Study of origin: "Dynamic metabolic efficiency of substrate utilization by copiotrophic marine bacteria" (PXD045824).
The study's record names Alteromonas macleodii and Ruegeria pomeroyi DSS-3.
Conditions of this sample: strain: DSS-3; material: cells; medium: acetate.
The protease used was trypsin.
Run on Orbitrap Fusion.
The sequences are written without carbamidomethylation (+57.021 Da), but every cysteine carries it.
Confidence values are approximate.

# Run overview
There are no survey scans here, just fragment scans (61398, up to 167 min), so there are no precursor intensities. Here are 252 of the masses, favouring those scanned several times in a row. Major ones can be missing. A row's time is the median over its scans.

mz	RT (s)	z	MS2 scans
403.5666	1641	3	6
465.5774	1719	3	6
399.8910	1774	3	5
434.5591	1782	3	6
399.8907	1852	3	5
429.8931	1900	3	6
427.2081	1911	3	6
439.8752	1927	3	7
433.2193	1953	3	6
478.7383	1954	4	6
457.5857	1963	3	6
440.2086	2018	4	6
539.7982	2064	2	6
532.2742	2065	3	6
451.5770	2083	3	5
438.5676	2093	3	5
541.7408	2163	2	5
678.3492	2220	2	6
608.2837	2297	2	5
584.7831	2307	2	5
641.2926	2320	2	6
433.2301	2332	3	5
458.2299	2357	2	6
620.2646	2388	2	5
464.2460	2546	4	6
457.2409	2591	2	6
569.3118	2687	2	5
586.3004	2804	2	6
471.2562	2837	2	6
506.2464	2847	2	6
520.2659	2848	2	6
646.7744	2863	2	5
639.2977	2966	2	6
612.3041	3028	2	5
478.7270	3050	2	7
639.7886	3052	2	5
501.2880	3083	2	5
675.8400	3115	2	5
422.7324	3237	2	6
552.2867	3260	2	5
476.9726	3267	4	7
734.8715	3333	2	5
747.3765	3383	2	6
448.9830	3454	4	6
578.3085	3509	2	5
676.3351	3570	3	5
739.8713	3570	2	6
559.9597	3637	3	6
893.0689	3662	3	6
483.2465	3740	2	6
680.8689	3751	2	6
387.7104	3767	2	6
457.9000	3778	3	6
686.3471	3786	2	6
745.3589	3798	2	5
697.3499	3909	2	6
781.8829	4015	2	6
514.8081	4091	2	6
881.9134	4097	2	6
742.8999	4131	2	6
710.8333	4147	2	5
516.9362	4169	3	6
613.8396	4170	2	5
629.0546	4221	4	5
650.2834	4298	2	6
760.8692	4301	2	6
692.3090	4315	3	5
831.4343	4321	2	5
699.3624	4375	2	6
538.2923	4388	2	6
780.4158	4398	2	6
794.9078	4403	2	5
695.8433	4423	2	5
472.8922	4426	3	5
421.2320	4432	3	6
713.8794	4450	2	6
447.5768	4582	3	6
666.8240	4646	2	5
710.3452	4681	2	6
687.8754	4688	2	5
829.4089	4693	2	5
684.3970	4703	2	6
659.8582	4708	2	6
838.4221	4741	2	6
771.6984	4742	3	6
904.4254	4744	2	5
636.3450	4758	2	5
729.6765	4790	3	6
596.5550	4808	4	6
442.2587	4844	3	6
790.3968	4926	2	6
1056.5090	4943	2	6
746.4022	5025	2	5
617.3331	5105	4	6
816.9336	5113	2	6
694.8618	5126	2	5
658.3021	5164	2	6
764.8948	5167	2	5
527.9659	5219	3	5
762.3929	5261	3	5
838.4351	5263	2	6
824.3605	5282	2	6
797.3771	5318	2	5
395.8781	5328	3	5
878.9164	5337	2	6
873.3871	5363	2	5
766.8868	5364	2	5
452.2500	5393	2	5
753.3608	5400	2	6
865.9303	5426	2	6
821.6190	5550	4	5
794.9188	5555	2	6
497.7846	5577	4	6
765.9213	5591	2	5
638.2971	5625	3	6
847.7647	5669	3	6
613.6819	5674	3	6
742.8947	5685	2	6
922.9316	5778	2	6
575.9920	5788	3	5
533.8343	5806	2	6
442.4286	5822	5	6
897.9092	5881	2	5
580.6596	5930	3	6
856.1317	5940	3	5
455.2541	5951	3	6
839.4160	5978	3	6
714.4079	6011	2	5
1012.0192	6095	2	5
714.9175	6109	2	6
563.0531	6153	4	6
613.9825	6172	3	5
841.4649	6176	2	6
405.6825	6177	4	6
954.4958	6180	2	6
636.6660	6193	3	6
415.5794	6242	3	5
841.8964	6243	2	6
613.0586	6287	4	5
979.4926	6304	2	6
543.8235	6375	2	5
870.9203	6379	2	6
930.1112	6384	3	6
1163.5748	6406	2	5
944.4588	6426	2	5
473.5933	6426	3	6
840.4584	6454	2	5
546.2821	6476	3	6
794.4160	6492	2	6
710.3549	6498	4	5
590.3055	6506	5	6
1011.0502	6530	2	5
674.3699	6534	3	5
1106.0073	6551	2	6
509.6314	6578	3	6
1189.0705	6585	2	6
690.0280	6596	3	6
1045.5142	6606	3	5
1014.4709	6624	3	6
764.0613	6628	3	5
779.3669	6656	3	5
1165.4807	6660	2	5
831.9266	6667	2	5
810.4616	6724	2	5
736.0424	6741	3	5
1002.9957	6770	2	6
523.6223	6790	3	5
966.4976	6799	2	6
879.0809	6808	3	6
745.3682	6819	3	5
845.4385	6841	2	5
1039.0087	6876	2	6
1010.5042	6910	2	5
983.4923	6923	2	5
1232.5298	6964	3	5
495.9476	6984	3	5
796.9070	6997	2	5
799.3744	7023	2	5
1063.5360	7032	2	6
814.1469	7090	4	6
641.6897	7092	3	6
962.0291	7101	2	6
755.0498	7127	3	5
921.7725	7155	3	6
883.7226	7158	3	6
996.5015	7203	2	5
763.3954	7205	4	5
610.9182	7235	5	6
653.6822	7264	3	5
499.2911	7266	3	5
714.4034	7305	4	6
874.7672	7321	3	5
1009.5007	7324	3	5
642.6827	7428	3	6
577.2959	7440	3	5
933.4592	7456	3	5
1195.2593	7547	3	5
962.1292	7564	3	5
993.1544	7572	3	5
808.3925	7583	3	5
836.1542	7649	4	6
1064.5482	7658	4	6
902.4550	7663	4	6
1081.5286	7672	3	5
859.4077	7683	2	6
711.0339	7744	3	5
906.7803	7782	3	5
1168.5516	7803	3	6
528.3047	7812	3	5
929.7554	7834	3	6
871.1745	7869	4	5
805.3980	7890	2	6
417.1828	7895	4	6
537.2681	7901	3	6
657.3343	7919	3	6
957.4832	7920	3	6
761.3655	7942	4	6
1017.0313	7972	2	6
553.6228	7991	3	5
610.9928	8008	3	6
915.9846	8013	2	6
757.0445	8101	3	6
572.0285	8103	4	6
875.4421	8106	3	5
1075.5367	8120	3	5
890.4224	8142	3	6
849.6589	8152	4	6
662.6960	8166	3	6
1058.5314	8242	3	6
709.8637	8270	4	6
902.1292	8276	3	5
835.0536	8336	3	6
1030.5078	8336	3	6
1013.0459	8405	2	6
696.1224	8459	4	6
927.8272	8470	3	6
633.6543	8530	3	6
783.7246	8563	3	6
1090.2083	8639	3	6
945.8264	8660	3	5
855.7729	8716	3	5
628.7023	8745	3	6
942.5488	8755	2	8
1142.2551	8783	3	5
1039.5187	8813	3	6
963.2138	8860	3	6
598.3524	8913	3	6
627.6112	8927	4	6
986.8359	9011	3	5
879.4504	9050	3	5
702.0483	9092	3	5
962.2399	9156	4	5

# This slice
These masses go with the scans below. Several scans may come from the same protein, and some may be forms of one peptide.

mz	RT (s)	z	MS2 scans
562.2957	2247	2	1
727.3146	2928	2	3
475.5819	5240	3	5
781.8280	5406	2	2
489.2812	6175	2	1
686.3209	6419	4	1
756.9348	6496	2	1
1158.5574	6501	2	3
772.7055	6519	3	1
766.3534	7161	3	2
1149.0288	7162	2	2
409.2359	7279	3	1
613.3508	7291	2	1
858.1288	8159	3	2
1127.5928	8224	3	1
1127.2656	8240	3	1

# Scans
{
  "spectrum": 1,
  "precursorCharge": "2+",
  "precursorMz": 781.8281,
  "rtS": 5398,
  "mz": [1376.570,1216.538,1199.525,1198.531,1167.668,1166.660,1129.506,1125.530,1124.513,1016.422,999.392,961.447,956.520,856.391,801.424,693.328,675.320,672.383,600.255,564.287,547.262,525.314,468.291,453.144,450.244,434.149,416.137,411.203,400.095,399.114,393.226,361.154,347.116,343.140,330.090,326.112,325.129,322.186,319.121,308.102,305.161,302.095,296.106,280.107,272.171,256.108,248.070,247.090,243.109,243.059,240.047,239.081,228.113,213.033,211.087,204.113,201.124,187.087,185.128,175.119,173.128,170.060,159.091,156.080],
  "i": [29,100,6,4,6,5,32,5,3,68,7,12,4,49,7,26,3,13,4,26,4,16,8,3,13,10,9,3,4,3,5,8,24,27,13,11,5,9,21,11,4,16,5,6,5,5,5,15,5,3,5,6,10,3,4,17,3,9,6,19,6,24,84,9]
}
Fragment assignments: 175.12 [y1 +R]; 322.19 [y2 +F]; 393.23 [y3 +A]; 450.24 [y4 +G]; 564.29 [y5 +N]; 693.33 [y6 +E]; 856.39 [y7 +Y]; 1016.42 [y8 +C]; 1129.51 [y9 +L]; 1216.54 [y10 +S]; 1376.57 [y11 +C]; 347.12 [b2 +WC]; 434.15 [b3 +S]; 305.16 [y2-17]; 547.26 [y5-17]; 675.32 [y6-18]; 999.39 [y8-17]; 1198.53 [y10-18]; 600.26 [y10-17^2+]; 416.14 [b3-18]; 319.12 [a2]; 173.13 [int SL-28]; 201.12 [int SL]; 243.11 [int NGA]; 248.07 [int CS]; 343.14 [int CSL-18]; 361.15 [int CSL]; 453.14 [int CYE]; 159.09 [imm W]
Plausible peptides:
* WCSLCYENGAFR	firm, 99%
From: Putative zinc ribbon domain-containing protein (SPO0961, Q5LUU1)
Likely also present: VGDNMTVNQGNSYCEFGPVRP [z=3] - 272.17 [y2]; 468.29 [y4]; 525.31 [y5]; 672.38 [y6]; 801.42 [y7]; 961.45 [y8]; 1124.51 [y9]

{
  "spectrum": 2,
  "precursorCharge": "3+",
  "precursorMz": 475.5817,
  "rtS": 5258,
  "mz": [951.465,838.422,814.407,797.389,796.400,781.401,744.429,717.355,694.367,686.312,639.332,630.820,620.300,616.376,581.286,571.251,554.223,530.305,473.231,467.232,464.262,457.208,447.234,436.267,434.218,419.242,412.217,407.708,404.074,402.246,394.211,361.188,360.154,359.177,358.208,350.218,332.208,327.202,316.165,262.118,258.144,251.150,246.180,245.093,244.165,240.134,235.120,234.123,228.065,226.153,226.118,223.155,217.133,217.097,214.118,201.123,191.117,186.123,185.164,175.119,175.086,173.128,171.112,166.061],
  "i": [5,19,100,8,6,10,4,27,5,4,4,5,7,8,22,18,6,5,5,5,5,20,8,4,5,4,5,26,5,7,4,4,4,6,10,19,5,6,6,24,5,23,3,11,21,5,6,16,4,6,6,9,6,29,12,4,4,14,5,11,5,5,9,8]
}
Fragment assignments: 244.17 [y2 +PK]; 358.21 [y3 +N]; 473.23 [y4 +D]; 620.30 [y5 +F]; 717.36 [y6 +P]; 814.41 [y7 +P]; 407.71 [y7^2+]; 951.47 [y8 +H]; 639.33 [y11^2+ +NVL]; 262.12 [b2 +FN]; 361.19 [b3 +V]; 226.15 [y2-18]; 796.40 [y7-18]; 467.23 [y8-18^2+]; 245.09 [b2-17]; 394.21 [b7-18^2+]; 234.12 [a2]; 186.12 [int NV-28]; 214.12 [int NV]; 223.16 [int LH-28]; 235.12 [int HP]; 251.15 [int LH]; 327.20 [int NVL]; 350.22 [int VLH]; 360.15 [int PFD]; 457.21 [int PPFD]; 464.26 [int NVLH]; 571.25 [int PPFDN]
Plausible peptides:
* FNVLHPPFDNPK	firm, 99%
From: Oligopeptide ABC transporter, periplasmic oligopeptide-binding protein (SPO1210, Q5LU48)

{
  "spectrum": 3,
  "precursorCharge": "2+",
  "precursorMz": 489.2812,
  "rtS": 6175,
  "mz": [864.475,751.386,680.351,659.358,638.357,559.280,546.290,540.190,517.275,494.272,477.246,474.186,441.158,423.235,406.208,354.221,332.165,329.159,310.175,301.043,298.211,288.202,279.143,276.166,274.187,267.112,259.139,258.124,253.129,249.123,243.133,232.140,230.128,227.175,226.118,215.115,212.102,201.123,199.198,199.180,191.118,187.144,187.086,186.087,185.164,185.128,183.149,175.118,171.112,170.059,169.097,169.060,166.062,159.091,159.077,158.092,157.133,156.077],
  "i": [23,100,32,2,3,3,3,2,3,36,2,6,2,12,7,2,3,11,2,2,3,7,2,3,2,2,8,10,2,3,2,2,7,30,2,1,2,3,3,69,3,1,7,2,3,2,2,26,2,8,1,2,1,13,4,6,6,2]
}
Fragment assignments: 175.12 [y1 +R]; 276.17 [y2 +T]; 423.24 [y3 +F]; 494.27 [y4 +A]; 680.35 [y5 +W]; 751.39 [y6 +A]; 864.48 [y7 +L]; 227.18 [b2 +IL]; 298.21 [b3 +A]; 158.09 [y1-17]; 259.14 [y2-17]; 406.21 [y3-17]; 477.25 [y4-17]; 332.17 [y5-17^2+]; 199.18 [a2]; 157.13 [int LA-28]; 185.13 [int LA]; 230.13 [int AW-28]; 249.12 [int FT]; 258.12 [int AW]; 329.16 [int AWA]; 159.09 [imm W]
Plausible peptides:
* ILAWAFTR	firm, 99%
From: Putative zinc ribbon domain-containing protein (SPO0961, Q5LUU1)

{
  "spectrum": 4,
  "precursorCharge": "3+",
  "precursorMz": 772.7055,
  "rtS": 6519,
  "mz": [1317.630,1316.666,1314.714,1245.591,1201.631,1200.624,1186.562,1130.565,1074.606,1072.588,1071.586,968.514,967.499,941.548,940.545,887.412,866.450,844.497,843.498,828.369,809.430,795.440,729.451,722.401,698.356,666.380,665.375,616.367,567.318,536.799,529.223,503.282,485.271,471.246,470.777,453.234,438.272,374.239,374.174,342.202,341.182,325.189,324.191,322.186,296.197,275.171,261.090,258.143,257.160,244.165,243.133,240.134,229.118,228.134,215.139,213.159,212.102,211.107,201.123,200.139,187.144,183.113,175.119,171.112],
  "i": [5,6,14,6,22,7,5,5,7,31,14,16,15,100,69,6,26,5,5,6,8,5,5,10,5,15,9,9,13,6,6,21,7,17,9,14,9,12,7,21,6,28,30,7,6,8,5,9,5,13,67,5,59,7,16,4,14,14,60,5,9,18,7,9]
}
Fragment assignments: 175.12 [y1 +R]; 322.19 [y2 +F]; 665.38 [y5 +PFV]; 722.40 [y6 +G]; 809.43 [y7 +S]; 866.45 [y8 +G]; 967.50 [y9 +T]; 1130.57 [y10 +Y]; 1245.59 [y11 +D]; 171.11 [b2 +VA]; 258.14 [b3 +S]; 887.41 [b9]; 1186.56 [b12 +IAD]; 240.13 [b3-18]; 341.18 [b4-18]
Plausible peptides:
* VASTPSSEQIADYTGSGPFVFR	good, 90%
From: Oligopeptide ABC transporter, periplasmic oligopeptide-binding protein (SPO1210, Q5LU48)
Likely also present: EVLEMPNLIEVQK [z=2] - 229.12 [b2]; 275.17 [y2]; 342.20 [b3]; 374.24 [y3]; 471.25 [b4]; 503.28 [y4]; 616.37 [y5]; 729.45 [y6]; 843.50 [y7]; 940.55 [y8]; 1071.59 [y9]; 1200.62 [y10]

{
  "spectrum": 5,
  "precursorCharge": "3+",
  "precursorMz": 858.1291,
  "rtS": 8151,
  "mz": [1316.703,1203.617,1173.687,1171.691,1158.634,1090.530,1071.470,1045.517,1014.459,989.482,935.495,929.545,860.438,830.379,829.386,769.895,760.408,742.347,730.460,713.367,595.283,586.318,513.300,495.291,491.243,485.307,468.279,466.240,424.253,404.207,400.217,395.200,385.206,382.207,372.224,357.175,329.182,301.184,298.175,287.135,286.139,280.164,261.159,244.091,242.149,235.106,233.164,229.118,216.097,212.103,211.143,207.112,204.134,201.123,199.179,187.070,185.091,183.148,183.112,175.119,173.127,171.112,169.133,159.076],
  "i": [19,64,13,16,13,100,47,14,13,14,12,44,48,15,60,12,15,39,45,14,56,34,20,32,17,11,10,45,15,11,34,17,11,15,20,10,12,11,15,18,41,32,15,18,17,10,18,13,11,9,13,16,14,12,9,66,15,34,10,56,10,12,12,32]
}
Fragment assignments: none
Plausible peptides: no peptide assigned

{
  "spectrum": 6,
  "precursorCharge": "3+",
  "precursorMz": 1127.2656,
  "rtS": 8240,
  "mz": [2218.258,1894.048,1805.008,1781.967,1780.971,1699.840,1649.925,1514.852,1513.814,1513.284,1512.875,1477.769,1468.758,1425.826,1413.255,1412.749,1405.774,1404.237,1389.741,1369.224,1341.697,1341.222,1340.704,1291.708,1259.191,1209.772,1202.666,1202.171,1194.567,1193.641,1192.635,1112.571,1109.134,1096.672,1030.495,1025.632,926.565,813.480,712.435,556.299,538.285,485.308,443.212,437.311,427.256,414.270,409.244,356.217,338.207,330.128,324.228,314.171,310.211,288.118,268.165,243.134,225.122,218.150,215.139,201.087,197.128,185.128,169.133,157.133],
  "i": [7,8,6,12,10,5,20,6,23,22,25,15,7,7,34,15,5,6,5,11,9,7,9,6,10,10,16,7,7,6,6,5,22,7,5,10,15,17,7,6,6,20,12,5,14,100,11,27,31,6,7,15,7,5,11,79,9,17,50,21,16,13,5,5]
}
Fragment assignments: 218.15 [y2 +AK]; 414.27 [y4 +PV]; 485.31 [y5 +A]; 712.44 [y7 +NL]; 813.48 [y8 +T]; 926.57 [y9 +L]; 1025.63 [y10 +V]; 1096.67 [y11 +A]; 1209.77 [y12 +L]; 1425.83 [y14 +TD]; 1512.88 [y15 +S]; 1649.93 [y16 +H]; 1780.97 [y17 +M]; 1894.05 [y18 +L]; 1109.13 [y21^2+ +PIL]; 1202.17 [y23^2+ +GE]; 1259.19 [y24^2+ +N]; 1340.70 [y25^2+ +Y]; 1369.22 [y26^2+ +G]; 1412.75 [y27^2+ +S]; 243.13 [b2 +EL]; 356.22 [b3 +I]; 427.26 [b4 +A]; 556.30 [b5 +E]; 1193.64 [y23-17^2+]; 1404.24 [y27-17^2+]; 225.12 [b2-18]; 338.21 [b3-18]; 409.24 [b4-18]; 538.29 [b5-18]; 215.14 [a2]; 157.13 [int IA-28]; 169.13 [int PV-28]; 185.13 [int IA]; 197.13 [int PV]; 201.09 [int AE]; 268.17 [int APV]; 288.12 [int AES]; 314.17 [int IAE]; 324.23 [int PIL]; 437.31 [int PILL]; 1202.67 [y23^2+ isotope]; 1413.26 [y27^2+ isotope]; 1781.97 [y17 isotope]
Plausible peptides:
* ELIAESGYNGEPILLMHSTDLAVLTNLAPVAK	firm, 99%
From: Oligopeptide ABC transporter, periplasmic oligopeptide-binding protein (SPO1210, Q5LU48)

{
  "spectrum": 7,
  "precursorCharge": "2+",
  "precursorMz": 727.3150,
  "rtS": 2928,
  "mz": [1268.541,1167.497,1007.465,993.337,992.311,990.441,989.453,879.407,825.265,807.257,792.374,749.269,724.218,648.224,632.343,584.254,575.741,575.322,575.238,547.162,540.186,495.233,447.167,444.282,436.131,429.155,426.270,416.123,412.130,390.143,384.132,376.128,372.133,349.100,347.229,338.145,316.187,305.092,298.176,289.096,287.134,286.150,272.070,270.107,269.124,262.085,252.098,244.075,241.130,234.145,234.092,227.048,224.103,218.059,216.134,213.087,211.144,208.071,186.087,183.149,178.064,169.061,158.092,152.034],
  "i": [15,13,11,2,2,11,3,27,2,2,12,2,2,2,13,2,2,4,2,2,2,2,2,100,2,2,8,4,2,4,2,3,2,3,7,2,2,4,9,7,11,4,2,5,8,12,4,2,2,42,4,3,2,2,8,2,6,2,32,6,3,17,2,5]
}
Fragment assignments: 234.15 [y2 +SK]; 347.23 [y3 +L]; 444.28 [y4 +P]; 575.32 [y5 +M]; 632.34 [y6 +G]; 792.37 [y7 +C]; 879.41 [y8 +S]; 1007.47 [y9 +Q]; 1167.50 [y10 +C]; 584.25 [y10^2+]; 1268.54 [y11 +T]; 186.09 [b2 +GQ]; 287.13 [b3 +T]; 447.17 [b4 +C]; 216.13 [y2-18]; 426.27 [y4-18]; 989.45 [y9-18]; 990.44 [y9-17]; 495.23 [y9-18^2+]; 575.74 [y10-17^2+]; 169.06 [b2-17]; 269.12 [b3-18]; 270.11 [b3-17]; 429.16 [b4-18]; 158.09 [a2]; 183.15 [int PL-28]; 211.14 [int PL]; 218.06 [int CG]; 234.09 [int TC-28]; 244.08 [int TC-18]; 262.09 [int TC]; 289.10 [int CQ]; 298.18 [int PLS]; 305.09 [int SCG]; 349.10 [int CGM]; 372.13 [int QTC-18]; 376.13 [int CQS]; 390.14 [int QTC]; 436.13 [int SCGM]
Plausible peptides:
* GQTCQSCGMPLSK	firm, 99%
From: Putative zinc ribbon domain-containing protein (SPO0961, Q5LUU1)

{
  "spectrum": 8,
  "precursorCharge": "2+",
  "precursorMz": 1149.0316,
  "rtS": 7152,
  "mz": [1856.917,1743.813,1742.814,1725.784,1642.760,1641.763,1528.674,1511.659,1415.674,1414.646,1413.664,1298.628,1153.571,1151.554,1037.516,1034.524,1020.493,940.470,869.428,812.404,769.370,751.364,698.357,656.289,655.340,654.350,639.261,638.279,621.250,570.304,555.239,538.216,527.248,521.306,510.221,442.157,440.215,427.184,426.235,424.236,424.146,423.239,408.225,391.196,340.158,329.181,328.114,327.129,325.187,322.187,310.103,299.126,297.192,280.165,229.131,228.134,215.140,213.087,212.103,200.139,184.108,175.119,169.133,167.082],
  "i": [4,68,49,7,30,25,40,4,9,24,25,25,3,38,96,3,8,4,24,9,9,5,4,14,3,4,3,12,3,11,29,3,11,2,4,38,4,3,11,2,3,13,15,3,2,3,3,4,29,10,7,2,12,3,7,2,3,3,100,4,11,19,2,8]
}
Fragment assignments: 175.12 [y1 +R]; 322.19 [y2 +F]; 423.24 [y3 +T]; 570.30 [y4 +F]; 698.36 [y5 +Q]; 812.40 [y6 +N]; 869.43 [y7 +G]; 940.47 [y8 +A]; 1037.52 [y9 +P]; 1151.55 [y10 +N]; 1298.63 [y11 +F]; 1413.66 [y12 +D]; 1528.67 [y13 +D]; 1641.76 [y14 +L]; 1742.81 [y15 +T]; 328.11 [b3 +DDP]; 442.16 [b4 +N]; 555.24 [b5 +I]; 656.29 [b6 +T]; 769.37 [b7 +L]; 1020.49 [y9-17]; 1511.66 [y13-17]; 1725.78 [y15-17]; 310.10 [b3-18]; 424.15 [b4-18]; 538.22 [b5-17]; 638.28 [b6-18]; 639.26 [b6-17]; 751.36 [b7-18]; 527.25 [a5]; 184.11 [int PN-28]; 200.14 [int NI-28]; 212.10 [int PN]; 213.09 [int DP]; 215.14 [int IT]; 228.13 [int NI]; 325.19 [int PNI]; 327.13 [int DPN]; 329.18 [int NIT]; 426.24 [int PNIT]; 440.22 [int DPNI]; 654.35 [int PNITLD]; 1642.76 [y14 isotope]; 1743.81 [y15 isotope]
Plausible peptides:
* DDPNITLDDFNPAGNQFTFR	firm, 98%
From: Oligopeptide ABC transporter, periplasmic oligopeptide-binding protein (SPO1210, Q5LU48)

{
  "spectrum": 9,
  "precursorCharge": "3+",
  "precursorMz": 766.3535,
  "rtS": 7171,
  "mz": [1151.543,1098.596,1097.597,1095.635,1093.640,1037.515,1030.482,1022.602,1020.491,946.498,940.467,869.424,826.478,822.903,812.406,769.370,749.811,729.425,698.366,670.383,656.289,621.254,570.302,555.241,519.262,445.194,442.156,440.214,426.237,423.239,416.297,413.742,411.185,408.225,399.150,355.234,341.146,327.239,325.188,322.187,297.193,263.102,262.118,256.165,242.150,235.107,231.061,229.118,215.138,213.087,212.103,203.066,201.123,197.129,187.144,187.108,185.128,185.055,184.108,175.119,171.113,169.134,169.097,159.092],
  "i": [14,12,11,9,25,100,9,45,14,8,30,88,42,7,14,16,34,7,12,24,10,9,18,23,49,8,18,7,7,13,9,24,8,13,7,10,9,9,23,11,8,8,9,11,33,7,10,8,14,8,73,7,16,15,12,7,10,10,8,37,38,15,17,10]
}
The same neutral mass as scan 8, in a different charge state and at about the same time. The peaks in common include that scan's y2, y3, y4, y5, y6, y7, y8 and y9.
Fragment assignments: 175.12 [y1 +R]; 322.19 [y2 +F]; 423.24 [y3 +T]; 570.30 [y4 +F]; 698.37 [y5 +Q]; 812.41 [y6 +N]; 869.42 [y7 +G]; 940.47 [y8 +A]; 1037.52 [y9 +P]; 519.26 [y9^2+]; 231.06 [b2 +DD]; 442.16 [b4 +PN]; 555.24 [b5 +I]; 656.29 [b6 +T]; 769.37 [b7 +L]; 1020.49 [y9-17]; 203.07 [a2]; 169.10 [int PA]; 184.11 [int PN-28]; 187.14 [int IT-28]; 197.13 [int IT-18]; 201.12 [int LD-28]; 212.10 [int PN]; 213.09 [int DP]; 215.14 [int IT]; 229.12 [int LD]; 235.11 [int DF-28]; 262.12 [int FN]; 263.10 [int DF]; 325.19 [int PNI]; 426.24 [int PNIT]; 440.21 [int DPNI]; 445.19 [int TLDD]
Plausible peptides:
* DDPNITLDDFNPAGNQFTFR	firm, 99%
From: Oligopeptide ABC transporter, periplasmic oligopeptide-binding protein (SPO1210, Q5LU48)
Likely also present: VAALLSGDVDFIAPVPPTDLKR [z=3] - 171.11 [b2]; 242.15 [b3]; 355.23 [b4]; 416.30 [y3]; 729.43 [y6]; 826.48 [y7]; 1022.60 [y9]; 1093.64 [y10]

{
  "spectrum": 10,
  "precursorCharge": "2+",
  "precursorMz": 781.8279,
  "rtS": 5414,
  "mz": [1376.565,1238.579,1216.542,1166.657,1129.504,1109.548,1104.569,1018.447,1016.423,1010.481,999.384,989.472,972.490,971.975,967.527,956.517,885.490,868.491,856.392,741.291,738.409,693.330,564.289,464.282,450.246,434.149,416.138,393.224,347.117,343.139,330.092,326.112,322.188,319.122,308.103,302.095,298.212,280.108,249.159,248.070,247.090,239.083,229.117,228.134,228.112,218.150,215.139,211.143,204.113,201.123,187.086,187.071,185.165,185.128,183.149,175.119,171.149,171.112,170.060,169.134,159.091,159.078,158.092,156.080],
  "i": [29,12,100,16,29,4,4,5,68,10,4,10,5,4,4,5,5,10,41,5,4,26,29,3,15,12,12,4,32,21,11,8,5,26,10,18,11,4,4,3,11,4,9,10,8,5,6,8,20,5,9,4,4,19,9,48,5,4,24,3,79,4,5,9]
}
Same precursor as scan 1 and at about the same time. Recurring here: scan 1's y4, y5, y6, y7, y8, y9, y10 and y11.
Fragment assignments: 175.12 [y1 +R]; 322.19 [y2 +F]; 393.22 [y3 +A]; 450.25 [y4 +G]; 564.29 [y5 +N]; 693.33 [y6 +E]; 856.39 [y7 +Y]; 1016.42 [y8 +C]; 1129.50 [y9 +L]; 1216.54 [y10 +S]; 1376.57 [y11 +C]; 347.12 [b2 +WC]; 434.15 [b3 +S]; 158.09 [y1-17]; 416.14 [b3-18]; 319.12 [a2]; 201.12 [int SL]; 248.07 [int CS]; 159.09 [imm W]
Plausible peptides:
* WCSLCYENGAFR	firm, 99%
From: Putative zinc ribbon domain-containing protein (SPO0961, Q5LUU1)

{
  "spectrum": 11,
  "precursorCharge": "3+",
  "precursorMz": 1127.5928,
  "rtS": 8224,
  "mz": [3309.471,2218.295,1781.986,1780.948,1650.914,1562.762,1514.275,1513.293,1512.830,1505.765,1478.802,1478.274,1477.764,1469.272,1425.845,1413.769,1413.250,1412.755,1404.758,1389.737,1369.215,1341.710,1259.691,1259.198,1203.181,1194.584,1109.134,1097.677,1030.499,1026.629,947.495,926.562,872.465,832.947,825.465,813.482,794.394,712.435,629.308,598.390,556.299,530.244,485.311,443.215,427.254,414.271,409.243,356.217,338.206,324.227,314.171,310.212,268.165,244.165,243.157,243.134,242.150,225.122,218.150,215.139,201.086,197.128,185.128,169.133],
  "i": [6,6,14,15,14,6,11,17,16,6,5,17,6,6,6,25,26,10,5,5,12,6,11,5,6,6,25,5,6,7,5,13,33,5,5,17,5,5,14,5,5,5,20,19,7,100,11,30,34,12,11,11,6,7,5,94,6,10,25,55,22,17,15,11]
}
Compared with scan 6, this peptide measures about 0.98 Da heavier. Recurring here: scan 6's y4, y5, y7, y8, y9, y14, y17 and y21^2+. Shifted by that mass, divided by the ion's charge: that scan's y24^2+ to 1259.69, y27^2+ to 1413.25.
Fragment assignments: 218.15 [y2 +AK]; 414.27 [y4 +PV]; 485.31 [y5 +A]; 243.16 [y5^2+]; 598.39 [y6 +L]; 712.44 [y7 +N]; 813.48 [y8 +T]; 926.56 [y9 +L]; 1425.85 [y14]; 825.47 [y16^2+ +HS]; 1780.95 [y17 +M]; 1109.13 [y21^2+]; 1259.69 [y24^2+ +N[Deamidated]GE]; 1413.25 [y27^2+ +SGY]; 1477.76 [y28^2+ +E]; 1513.29 [y29^2+ +A]; 243.13 [b2 +EL]; 356.22 [b3 +I]; 427.25 [b4 +A]; 556.30 [b5 +E]; 1469.27 [y28-17^2+]; 225.12 [b2-18]; 338.21 [b3-18]; 409.24 [b4-18]; 215.14 [a2]; 169.13 [int PV-28]; 185.13 [int IA]; 197.13 [int PV]; 201.09 [int AE]; 268.17 [int APV]; 314.17 [int IAE]; 324.23 [int PIL]; 1478.27 [y28^2+ isotope]
Plausible peptides:
* ELIAESGYN[Deamidated]GEPILLMHSTDLAVLTNLAPVAK	good, 85%
* something unlisted	speculative, 15%
From: Oligopeptide ABC transporter, periplasmic oligopeptide-binding protein (SPO1210, Q5LU48)

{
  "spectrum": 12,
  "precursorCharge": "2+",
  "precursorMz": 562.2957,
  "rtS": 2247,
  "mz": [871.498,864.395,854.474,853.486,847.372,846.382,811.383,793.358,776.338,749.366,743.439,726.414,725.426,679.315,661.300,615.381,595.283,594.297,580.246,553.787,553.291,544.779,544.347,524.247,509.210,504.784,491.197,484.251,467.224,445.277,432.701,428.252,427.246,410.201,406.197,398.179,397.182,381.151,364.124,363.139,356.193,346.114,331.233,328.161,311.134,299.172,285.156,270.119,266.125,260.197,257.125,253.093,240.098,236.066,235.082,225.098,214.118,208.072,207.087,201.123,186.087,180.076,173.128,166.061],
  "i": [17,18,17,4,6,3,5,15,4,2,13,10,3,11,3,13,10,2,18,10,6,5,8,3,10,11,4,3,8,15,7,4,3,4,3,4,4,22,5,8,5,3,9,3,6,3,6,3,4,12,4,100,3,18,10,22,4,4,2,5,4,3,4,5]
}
Fragment assignments: 260.20 [y2 +LK]; 331.23 [y3 +A]; 445.28 [y4 +N]; 544.35 [y5 +V]; 615.38 [y6 +A]; 743.44 [y7 +Q]; 871.50 [y8 +Q]; 504.78 [y9^2+ +H]; 253.09 [b2 +DH]; 381.15 [b3 +Q]; 509.21 [b4 +Q]; 580.25 [b5 +A]; 679.32 [b6 +V]; 793.36 [b7 +N]; 397.18 [b7^2+]; 864.40 [b8 +A]; 432.70 [b8^2+]; 428.25 [y4-17]; 726.41 [y7-17]; 854.47 [y8-17]; 235.08 [b2-18]; 363.14 [b3-18]; 364.12 [b3-17]; 491.20 [b4-18]; 661.30 [b6-18]; 776.34 [b7-17]; 846.38 [b8-18]; 847.37 [b8-17]; 225.10 [a2]; 553.29 [parent-18^2+]; 553.79 [parent-17^2+]; 186.09 [int NA]; 214.12 [int VN]; 257.13 [int QQ]; 266.13 [int HQ]; 285.16 [int AVN]; 299.17 [int QAV]; 328.16 [int QQA]; 356.19 [int AVNA]
Plausible peptides:
* DHQQAVNALK	firm, 99%
From: Oligopeptide ABC transporter, periplasmic oligopeptide-binding protein (SPO1210, Q5LU48)

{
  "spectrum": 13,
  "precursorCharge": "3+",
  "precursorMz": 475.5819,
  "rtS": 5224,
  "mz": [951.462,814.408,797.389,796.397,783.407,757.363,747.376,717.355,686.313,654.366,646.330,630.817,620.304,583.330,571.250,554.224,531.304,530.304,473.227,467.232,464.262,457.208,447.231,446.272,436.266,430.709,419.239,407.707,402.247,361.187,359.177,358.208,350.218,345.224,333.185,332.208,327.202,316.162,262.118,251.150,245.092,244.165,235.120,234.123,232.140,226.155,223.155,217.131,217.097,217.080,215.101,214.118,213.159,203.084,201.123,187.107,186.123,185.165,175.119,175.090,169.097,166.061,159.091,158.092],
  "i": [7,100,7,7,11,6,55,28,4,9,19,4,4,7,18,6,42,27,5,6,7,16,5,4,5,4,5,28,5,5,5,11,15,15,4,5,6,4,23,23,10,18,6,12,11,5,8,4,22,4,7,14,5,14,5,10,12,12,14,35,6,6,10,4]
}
Same precursor as scan 2. Recurring here: scan 2's b3, y2, y3, y5, y6, y7, y7^2+ and y8.
Fragment assignments: 244.17 [y2 +PK]; 358.21 [y3 +N]; 620.30 [y5 +FD]; 717.36 [y6 +P]; 359.18 [y6^2+]; 814.41 [y7 +P]; 407.71 [y7^2+]; 951.46 [y8 +H]; 262.12 [b2 +FN]; 361.19 [b3 +V]; 226.16 [y2-18]; 796.40 [y7-18]; 797.39 [y7-17]; 467.23 [y8-18^2+]; 245.09 [b2-17]; 630.82 [b11-18^2+]; 234.12 [a2]; 327.20 [int NVL]; 350.22 [int VLH]; 457.21 [int PPFD]; 464.26 [int NVLH]; 571.25 [int PPFDN]
Plausible peptides:
* FNVLHPPFDNPK	firm, 99%
From: Oligopeptide ABC transporter, periplasmic oligopeptide-binding protein (SPO1210, Q5LU48)
Likely also present: VDVTDIEAHLGTR [z=3] - 175.12 [y1]; 215.10 [b2]; 333.19 [y3]; 446.27 [y4]; 583.33 [y5]; 654.37 [y6]; 783.41 [y7]

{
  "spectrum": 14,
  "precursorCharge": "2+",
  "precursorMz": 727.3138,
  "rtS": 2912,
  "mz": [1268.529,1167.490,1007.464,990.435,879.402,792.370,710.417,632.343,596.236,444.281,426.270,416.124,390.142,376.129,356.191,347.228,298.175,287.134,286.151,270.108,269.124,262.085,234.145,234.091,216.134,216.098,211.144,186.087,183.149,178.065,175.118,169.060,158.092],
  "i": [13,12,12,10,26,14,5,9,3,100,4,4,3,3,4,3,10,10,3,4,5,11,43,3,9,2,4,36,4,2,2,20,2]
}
The same precursor as scan 7 and at about the same time. Recurring here: that scan's y2, y3, y4, y6, y7, y8, y9 and y10.
Fragment assignments: 234.15 [y2 +SK]; 347.23 [y3 +L]; 444.28 [y4 +P]; 632.34 [y6 +GM]; 792.37 [y7 +C]; 879.40 [y8 +S]; 1007.46 [y9 +Q]; 1167.49 [y10 +C]; 186.09 [b2 +GQ]; 287.13 [b3 +T]; 216.13 [y2-18]; 426.27 [y4-18]; 990.44 [y9-17]; 169.06 [b2-17]; 269.12 [b3-18]; 270.11 [b3-17]; 158.09 [a2]; 183.15 [int PL-28]; 211.14 [int PL]; 216.10 [int QS]; 234.09 [int TC-28]; 262.09 [int TC]; 298.18 [int PLS]; 376.13 [int CQS]; 390.14 [int QTC]
Plausible peptides:
* GQTCQSCGMPLSK	firm, 99%
From: Putative zinc ribbon domain-containing protein (SPO0961, Q5LUU1)

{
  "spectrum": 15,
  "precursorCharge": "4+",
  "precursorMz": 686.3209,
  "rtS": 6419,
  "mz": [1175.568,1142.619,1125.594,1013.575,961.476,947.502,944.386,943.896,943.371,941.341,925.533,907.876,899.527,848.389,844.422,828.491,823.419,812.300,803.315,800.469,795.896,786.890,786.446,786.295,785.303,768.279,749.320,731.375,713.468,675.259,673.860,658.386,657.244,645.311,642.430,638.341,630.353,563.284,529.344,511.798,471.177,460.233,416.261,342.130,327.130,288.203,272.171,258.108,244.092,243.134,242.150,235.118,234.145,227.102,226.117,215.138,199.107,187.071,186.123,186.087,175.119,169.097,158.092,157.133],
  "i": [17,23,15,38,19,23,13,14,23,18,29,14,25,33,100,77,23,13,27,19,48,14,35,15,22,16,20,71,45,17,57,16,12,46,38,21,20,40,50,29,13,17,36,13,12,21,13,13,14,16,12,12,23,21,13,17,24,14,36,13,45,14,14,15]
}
Fragment assignments: 175.12 [y1 +R]; 272.17 [y2 +P]; 460.23 [y4 +GM]; 645.31 [y6 +GQ]; 235.12 [b2 +HP]; 943.37 [b8]; 907.88 [b15^2+]; 158.09 [y1-17]; 785.30 [b13-17^2+]
Plausible peptides:
* HPDATYEEFQAHCVEALVGQGMPR	fair, 70%
* something unlisted	speculative, 30%
From: Putative zinc ribbon domain-containing protein (SPO0961, Q5LUU1), if the peptide is right
Likely also present: QSGASDEQLENADALLQLR [z=3] - 288.20 [y2]; 416.26 [y3]; 529.34 [y4]; 642.43 [y5]; 675.26 [b7]; 713.47 [y6]; 803.32 [b8]; 828.49 [y7]; 899.53 [y8]; 1013.58 [y9]; 1142.62 [y10]

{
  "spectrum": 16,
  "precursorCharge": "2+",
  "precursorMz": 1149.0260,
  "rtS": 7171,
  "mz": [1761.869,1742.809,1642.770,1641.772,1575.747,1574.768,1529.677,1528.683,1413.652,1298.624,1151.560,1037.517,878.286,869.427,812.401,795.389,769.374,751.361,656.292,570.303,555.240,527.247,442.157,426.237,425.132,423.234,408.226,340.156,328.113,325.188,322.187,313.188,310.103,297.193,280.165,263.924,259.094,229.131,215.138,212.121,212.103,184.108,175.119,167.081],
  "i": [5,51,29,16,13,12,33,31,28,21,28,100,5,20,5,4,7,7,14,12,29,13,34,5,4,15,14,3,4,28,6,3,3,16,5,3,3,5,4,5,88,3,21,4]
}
The same neutral mass as scan 9, in a different charge state and at about the same time. Recurring here: that scan's b7, y1, y2, y3, y4, y6, y7 and y9.
Fragment assignments: 175.12 [y1 +R]; 322.19 [y2 +F]; 423.23 [y3 +T]; 570.30 [y4 +F]; 812.40 [y6 +NQ]; 869.43 [y7 +G]; 1037.52 [y9 +PA]; 1151.56 [y10 +N]; 1298.62 [y11 +F]; 1413.65 [y12 +D]; 1528.68 [y13 +D]; 1641.77 [y14 +L]; 1742.81 [y15 +T]; 328.11 [b3 +DDP]; 442.16 [b4 +N]; 555.24 [b5 +I]; 656.29 [b6 +T]; 769.37 [b7 +L]; 310.10 [b3-18]; 425.13 [b4-17]; 751.36 [b7-18]; 527.25 [a5]; 184.11 [int PN-28]; 212.10 [int PN]; 215.14 [int IT]; 325.19 [int PNI]; 426.24 [int PNIT]; 1529.68 [y13 isotope]; 1642.77 [y14 isotope]
Plausible peptides:
* DDPNITLDDFNPAGNQFTFR	firm, 99%
From: Oligopeptide ABC transporter, periplasmic oligopeptide-binding protein (SPO1210, Q5LU48)

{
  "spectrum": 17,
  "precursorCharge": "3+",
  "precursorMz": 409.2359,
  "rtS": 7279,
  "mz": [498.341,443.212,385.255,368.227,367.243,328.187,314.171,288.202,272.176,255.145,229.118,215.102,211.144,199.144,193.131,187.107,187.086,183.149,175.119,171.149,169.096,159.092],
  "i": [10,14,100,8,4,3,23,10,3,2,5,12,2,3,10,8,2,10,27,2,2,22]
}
Fragment assignments: 175.12 [y1 +R]; 288.20 [y2 +I]; 385.26 [y3 +P]; 193.13 [y3^2+]; 498.34 [y4 +L]; 215.10 [b2 +VD]; 314.17 [b3 +V]; 367.24 [y3-18]; 368.23 [y3-17]; 187.11 [a2]; 171.15 [int VV-28]; 183.15 [int LP-28]; 199.14 [int VV]; 211.14 [int LP]; 229.12 [int VE]; 328.19 [int VVE]; 443.21 [int DVVE]; 159.09 [imm W]
Plausible peptides:
* VDVVEWLPIR	firm, 99%
From: Oligopeptide ABC transporter, periplasmic oligopeptide-binding protein (SPO1210, Q5LU48)

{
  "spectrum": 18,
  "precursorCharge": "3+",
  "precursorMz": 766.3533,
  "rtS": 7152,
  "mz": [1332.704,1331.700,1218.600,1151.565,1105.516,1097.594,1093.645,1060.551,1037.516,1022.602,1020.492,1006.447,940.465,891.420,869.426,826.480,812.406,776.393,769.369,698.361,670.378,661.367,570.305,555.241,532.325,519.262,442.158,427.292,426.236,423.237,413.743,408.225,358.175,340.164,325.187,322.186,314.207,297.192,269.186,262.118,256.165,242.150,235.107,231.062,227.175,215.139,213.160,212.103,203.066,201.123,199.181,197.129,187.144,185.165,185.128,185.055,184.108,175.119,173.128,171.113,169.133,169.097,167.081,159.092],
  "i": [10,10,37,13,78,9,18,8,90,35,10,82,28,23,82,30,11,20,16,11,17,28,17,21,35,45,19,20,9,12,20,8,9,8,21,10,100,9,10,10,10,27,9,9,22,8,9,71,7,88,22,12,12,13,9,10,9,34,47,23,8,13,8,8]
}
The same precursor as scan 9 and at about the same time. The peaks in common include scan 9's y3, y4, y5, y6, y7, y8, y9 and y9^2+.
Fragment assignments: 175.12 [y1 +R]; 322.19 [y2 +F]; 423.24 [y3 +T]; 570.31 [y4 +F]; 698.36 [y5 +Q]; 812.41 [y6 +N]; 869.43 [y7 +G]; 940.47 [y8 +A]; 1037.52 [y9 +P]; 519.26 [y9^2+]; 1151.57 [y10 +N]; 231.06 [b2 +DD]; 442.16 [b4 +PN]; 555.24 [b5 +I]; 769.37 [b7 +TL]; 1020.49 [y9-17]; 203.07 [a2]; 325.19 [int PNI]; 340.16 [int NPAG]; 426.24 [int PNIT]
Plausible peptides:
* DDPNITLDDFNPAGNQFTFR	firm, 99%
From: Oligopeptide ABC transporter, periplasmic oligopeptide-binding protein (SPO1210, Q5LU48)
Likely also present: SLLLVDDDEPFLR [z=2] - 201.12 [b2]; 314.21 [b3]; 427.29 [b4]; 532.33 [y4]; 661.37 [y5]; 776.39 [y6]; 891.42 [y7]; 1006.45 [y8]; 1105.52 [y9]; 1218.60 [y10]

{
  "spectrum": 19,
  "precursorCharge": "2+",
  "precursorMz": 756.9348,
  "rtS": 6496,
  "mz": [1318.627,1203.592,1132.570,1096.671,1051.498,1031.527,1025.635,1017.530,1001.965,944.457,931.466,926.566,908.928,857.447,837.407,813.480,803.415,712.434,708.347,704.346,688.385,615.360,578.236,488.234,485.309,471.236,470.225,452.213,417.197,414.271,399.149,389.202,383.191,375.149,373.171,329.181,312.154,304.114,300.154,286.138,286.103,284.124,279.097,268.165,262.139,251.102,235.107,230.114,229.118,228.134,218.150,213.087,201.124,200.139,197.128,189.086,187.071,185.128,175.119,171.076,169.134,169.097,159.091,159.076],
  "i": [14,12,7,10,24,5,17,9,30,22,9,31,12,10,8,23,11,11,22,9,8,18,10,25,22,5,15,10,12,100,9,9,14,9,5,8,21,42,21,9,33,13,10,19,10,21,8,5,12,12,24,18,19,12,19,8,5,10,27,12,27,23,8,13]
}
Relative to scan 6, the neutral mass is about 1866.92 Da lighter. The peaks in common include scan 6's y2, y4, y5, y7, y8, y9, y10 and y11.
Fragment assignments: 218.15 [y2 +AK]; 414.27 [y4 +PV]; 485.31 [y5 +A]; 712.43 [y7 +NL]; 813.48 [y8 +T]; 926.57 [y9 +L]; 1025.64 [y10 +V]; 1096.67 [y11 +A]; 189.09 [b2 +ST]; 304.11 [b3 +D]; 417.20 [b4 +L]; 488.23 [b5 +A]; 200.14 [y2-18]; 201.12 [y2-17]; 171.08 [b2-18]; 286.10 [b3-18]; 470.23 [b5-18]; 389.20 [a4]; 268.17 [int APV]; 300.15 [int DLA]; 329.18 [int LTN]
Plausible peptides:
* STDLAVLTNLAPVAK	firm, 99%
From: Oligopeptide ABC transporter, periplasmic oligopeptide-binding protein (SPO1210, Q5LU48)

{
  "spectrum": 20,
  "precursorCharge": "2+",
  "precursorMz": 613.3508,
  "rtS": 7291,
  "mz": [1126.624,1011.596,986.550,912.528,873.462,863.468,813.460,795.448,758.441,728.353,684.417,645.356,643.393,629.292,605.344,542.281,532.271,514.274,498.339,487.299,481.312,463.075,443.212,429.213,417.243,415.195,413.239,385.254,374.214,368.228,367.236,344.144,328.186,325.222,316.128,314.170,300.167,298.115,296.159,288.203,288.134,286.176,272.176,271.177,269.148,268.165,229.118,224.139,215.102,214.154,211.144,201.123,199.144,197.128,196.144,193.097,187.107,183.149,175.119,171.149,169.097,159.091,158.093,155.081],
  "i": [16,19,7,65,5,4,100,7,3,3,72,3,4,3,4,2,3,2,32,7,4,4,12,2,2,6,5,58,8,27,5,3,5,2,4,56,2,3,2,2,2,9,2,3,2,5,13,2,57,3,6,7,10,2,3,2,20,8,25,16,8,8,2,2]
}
Same neutral mass as scan 17, at another charge and at about the same time. Shared peaks include that scan's b2, b3, y1, y2, y3 and y4.
Fragment assignments: 175.12 [y1 +R]; 288.20 [y2 +I]; 385.25 [y3 +P]; 498.34 [y4 +L]; 684.42 [y5 +W]; 813.46 [y6 +E]; 912.53 [y7 +V]; 1011.60 [y8 +V]; 1126.62 [y9 +D]; 215.10 [b2 +VD]; 314.17 [b3 +V]; 413.24 [b4 +V]; 542.28 [b5 +E]; 728.35 [b6 +W]; 158.09 [y1-17]; 271.18 [y2-17]; 368.23 [y3-17]; 481.31 [y4-17]; 795.45 [y6-18]; 296.16 [b3-18]; 187.11 [a2]; 286.18 [a3]; 171.15 [int VV-28]; 183.15 [int LP-28]; 199.14 [int VV]; 201.12 [int VE-28]; 211.14 [int LP]; 229.12 [int VE]; 272.18 [int WL-28]; 288.13 [int EW-28]; 300.17 [int WL]; 316.13 [int EW]; 328.19 [int VVE]; 415.20 [int VEW]; 429.21 [int EWL]; 443.21 [int DVVE]; 159.09 [imm W]
Plausible peptides:
* VDVVEWLPIR	firm, 99%
From: Oligopeptide ABC transporter, periplasmic oligopeptide-binding protein (SPO1210, Q5LU48)

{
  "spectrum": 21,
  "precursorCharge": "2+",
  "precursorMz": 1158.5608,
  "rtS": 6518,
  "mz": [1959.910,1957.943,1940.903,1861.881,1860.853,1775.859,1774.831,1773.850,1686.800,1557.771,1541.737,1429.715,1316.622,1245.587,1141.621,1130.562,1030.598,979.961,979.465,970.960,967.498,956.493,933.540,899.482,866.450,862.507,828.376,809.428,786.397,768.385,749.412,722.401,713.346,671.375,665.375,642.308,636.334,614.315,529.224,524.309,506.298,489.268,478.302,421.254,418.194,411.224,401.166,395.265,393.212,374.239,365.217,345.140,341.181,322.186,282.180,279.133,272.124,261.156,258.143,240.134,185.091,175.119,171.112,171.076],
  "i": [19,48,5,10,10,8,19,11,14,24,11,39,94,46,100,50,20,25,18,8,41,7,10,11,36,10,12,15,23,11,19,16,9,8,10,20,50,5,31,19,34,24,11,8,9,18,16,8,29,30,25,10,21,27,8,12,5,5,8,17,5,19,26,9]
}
Same neutral mass as scan 4, in a different charge state and at about the same time. Shared peaks include that scan's y2, y5, y6, y7, y8, y9, y10 and y11.
Fragment assignments: 175.12 [y1 +R]; 322.19 [y2 +F]; 421.25 [y3 +V]; 665.38 [y5 +PF]; 722.40 [y6 +G]; 809.43 [y7 +S]; 866.45 [y8 +G]; 967.50 [y9 +T]; 1130.56 [y10 +Y]; 1245.59 [y11 +D]; 1316.62 [y12 +A]; 1429.72 [y13 +I]; 1557.77 [y14 +Q]; 1686.80 [y15 +E]; 1773.85 [y16 +S]; 1860.85 [y17 +S]; 1957.94 [y18 +P]; 979.47 [y18^2+]; 171.11 [b2 +VA]; 258.14 [b3 +S]; 1940.90 [y18-17]; 970.96 [y18-17^2+]; 240.13 [b3-18]; 341.18 [b4-18]; 185.09 [int PS]; 272.12 [int PSS]; 345.14 [int SEQ]; 401.17 [int PSSE]; 529.22 [int PSSEQ]; 642.31 [int PSSEQI]; 979.96 [y18^2+ isotope]
Plausible peptides:
* VASTPSSEQIADYTGSGPFVFR	firm, 99%
From: Oligopeptide ABC transporter, periplasmic oligopeptide-binding protein (SPO1210, Q5LU48)

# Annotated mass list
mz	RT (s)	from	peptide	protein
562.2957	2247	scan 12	DHQQAVNALK	Oligopeptide ABC transporter, periplasmic oligopeptide-binding protein (Q5LU48)
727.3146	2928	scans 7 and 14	GQTCQSCGMPLSK	Putative zinc ribbon domain-containing protein (Q5LUU1)
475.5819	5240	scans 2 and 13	FNVLHPPFDNPK	Oligopeptide ABC transporter, periplasmic oligopeptide-binding protein (Q5LU48)
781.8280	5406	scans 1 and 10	WCSLCYENGAFR	Putative zinc ribbon domain-containing protein (Q5LUU1)
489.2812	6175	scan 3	ILAWAFTR	Putative zinc ribbon domain-containing protein (Q5LUU1)
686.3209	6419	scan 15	HPDATYEEFQAHCVEALVGQGMPR (uncertain)	Putative zinc ribbon domain-containing protein (Q5LUU1), if the peptide is right
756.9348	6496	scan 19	STDLAVLTNLAPVAK	Oligopeptide ABC transporter, periplasmic oligopeptide-binding protein (Q5LU48)
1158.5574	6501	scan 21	VASTPSSEQIADYTGSGPFVFR	Oligopeptide ABC transporter, periplasmic oligopeptide-binding protein (Q5LU48)
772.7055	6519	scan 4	VASTPSSEQIADYTGSGPFVFR	Oligopeptide ABC transporter, periplasmic oligopeptide-binding protein (Q5LU48)
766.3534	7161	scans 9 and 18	DDPNITLDDFNPAGNQFTFR	Oligopeptide ABC transporter, periplasmic oligopeptide-binding protein (Q5LU48)
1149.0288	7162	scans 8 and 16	DDPNITLDDFNPAGNQFTFR	Oligopeptide ABC transporter, periplasmic oligopeptide-binding protein (Q5LU48)
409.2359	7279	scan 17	VDVVEWLPIR	Oligopeptide ABC transporter, periplasmic oligopeptide-binding protein (Q5LU48)
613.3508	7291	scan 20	VDVVEWLPIR	Oligopeptide ABC transporter, periplasmic oligopeptide-binding protein (Q5LU48)
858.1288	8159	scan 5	unassigned	-
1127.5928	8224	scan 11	ELIAESGYN[Deamidated]GEPILLMHSTDLAVLTNLAPVAK	Oligopeptide ABC transporter, periplasmic oligopeptide-binding protein (Q5LU48)
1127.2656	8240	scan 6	ELIAESGYNGEPILLMHSTDLAVLTNLAPVAK	Oligopeptide ABC transporter, periplasmic oligopeptide-binding protein (Q5LU48)

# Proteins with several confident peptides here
- Scans 1, 3, 7, 10 and 14: 3 peptides of Putative zinc ribbon domain-containing protein (SPO0961, Q5LUU1). These scans cover residues 2-14, 31-42 and 67-74 of its 85 residues. Scan 15 may belong here too.
- Scans 2, 4, 6, 8, 9, 11, 12, 13, 16, 17, 18, 19, 20 and 21: 7 peptides of Oligopeptide ABC transporter, periplasmic oligopeptide-binding protein (SPO1210, Q5LU48). These scans cover residues 177-198, 234-253, 273-304 and 361-392 of its 531 residues.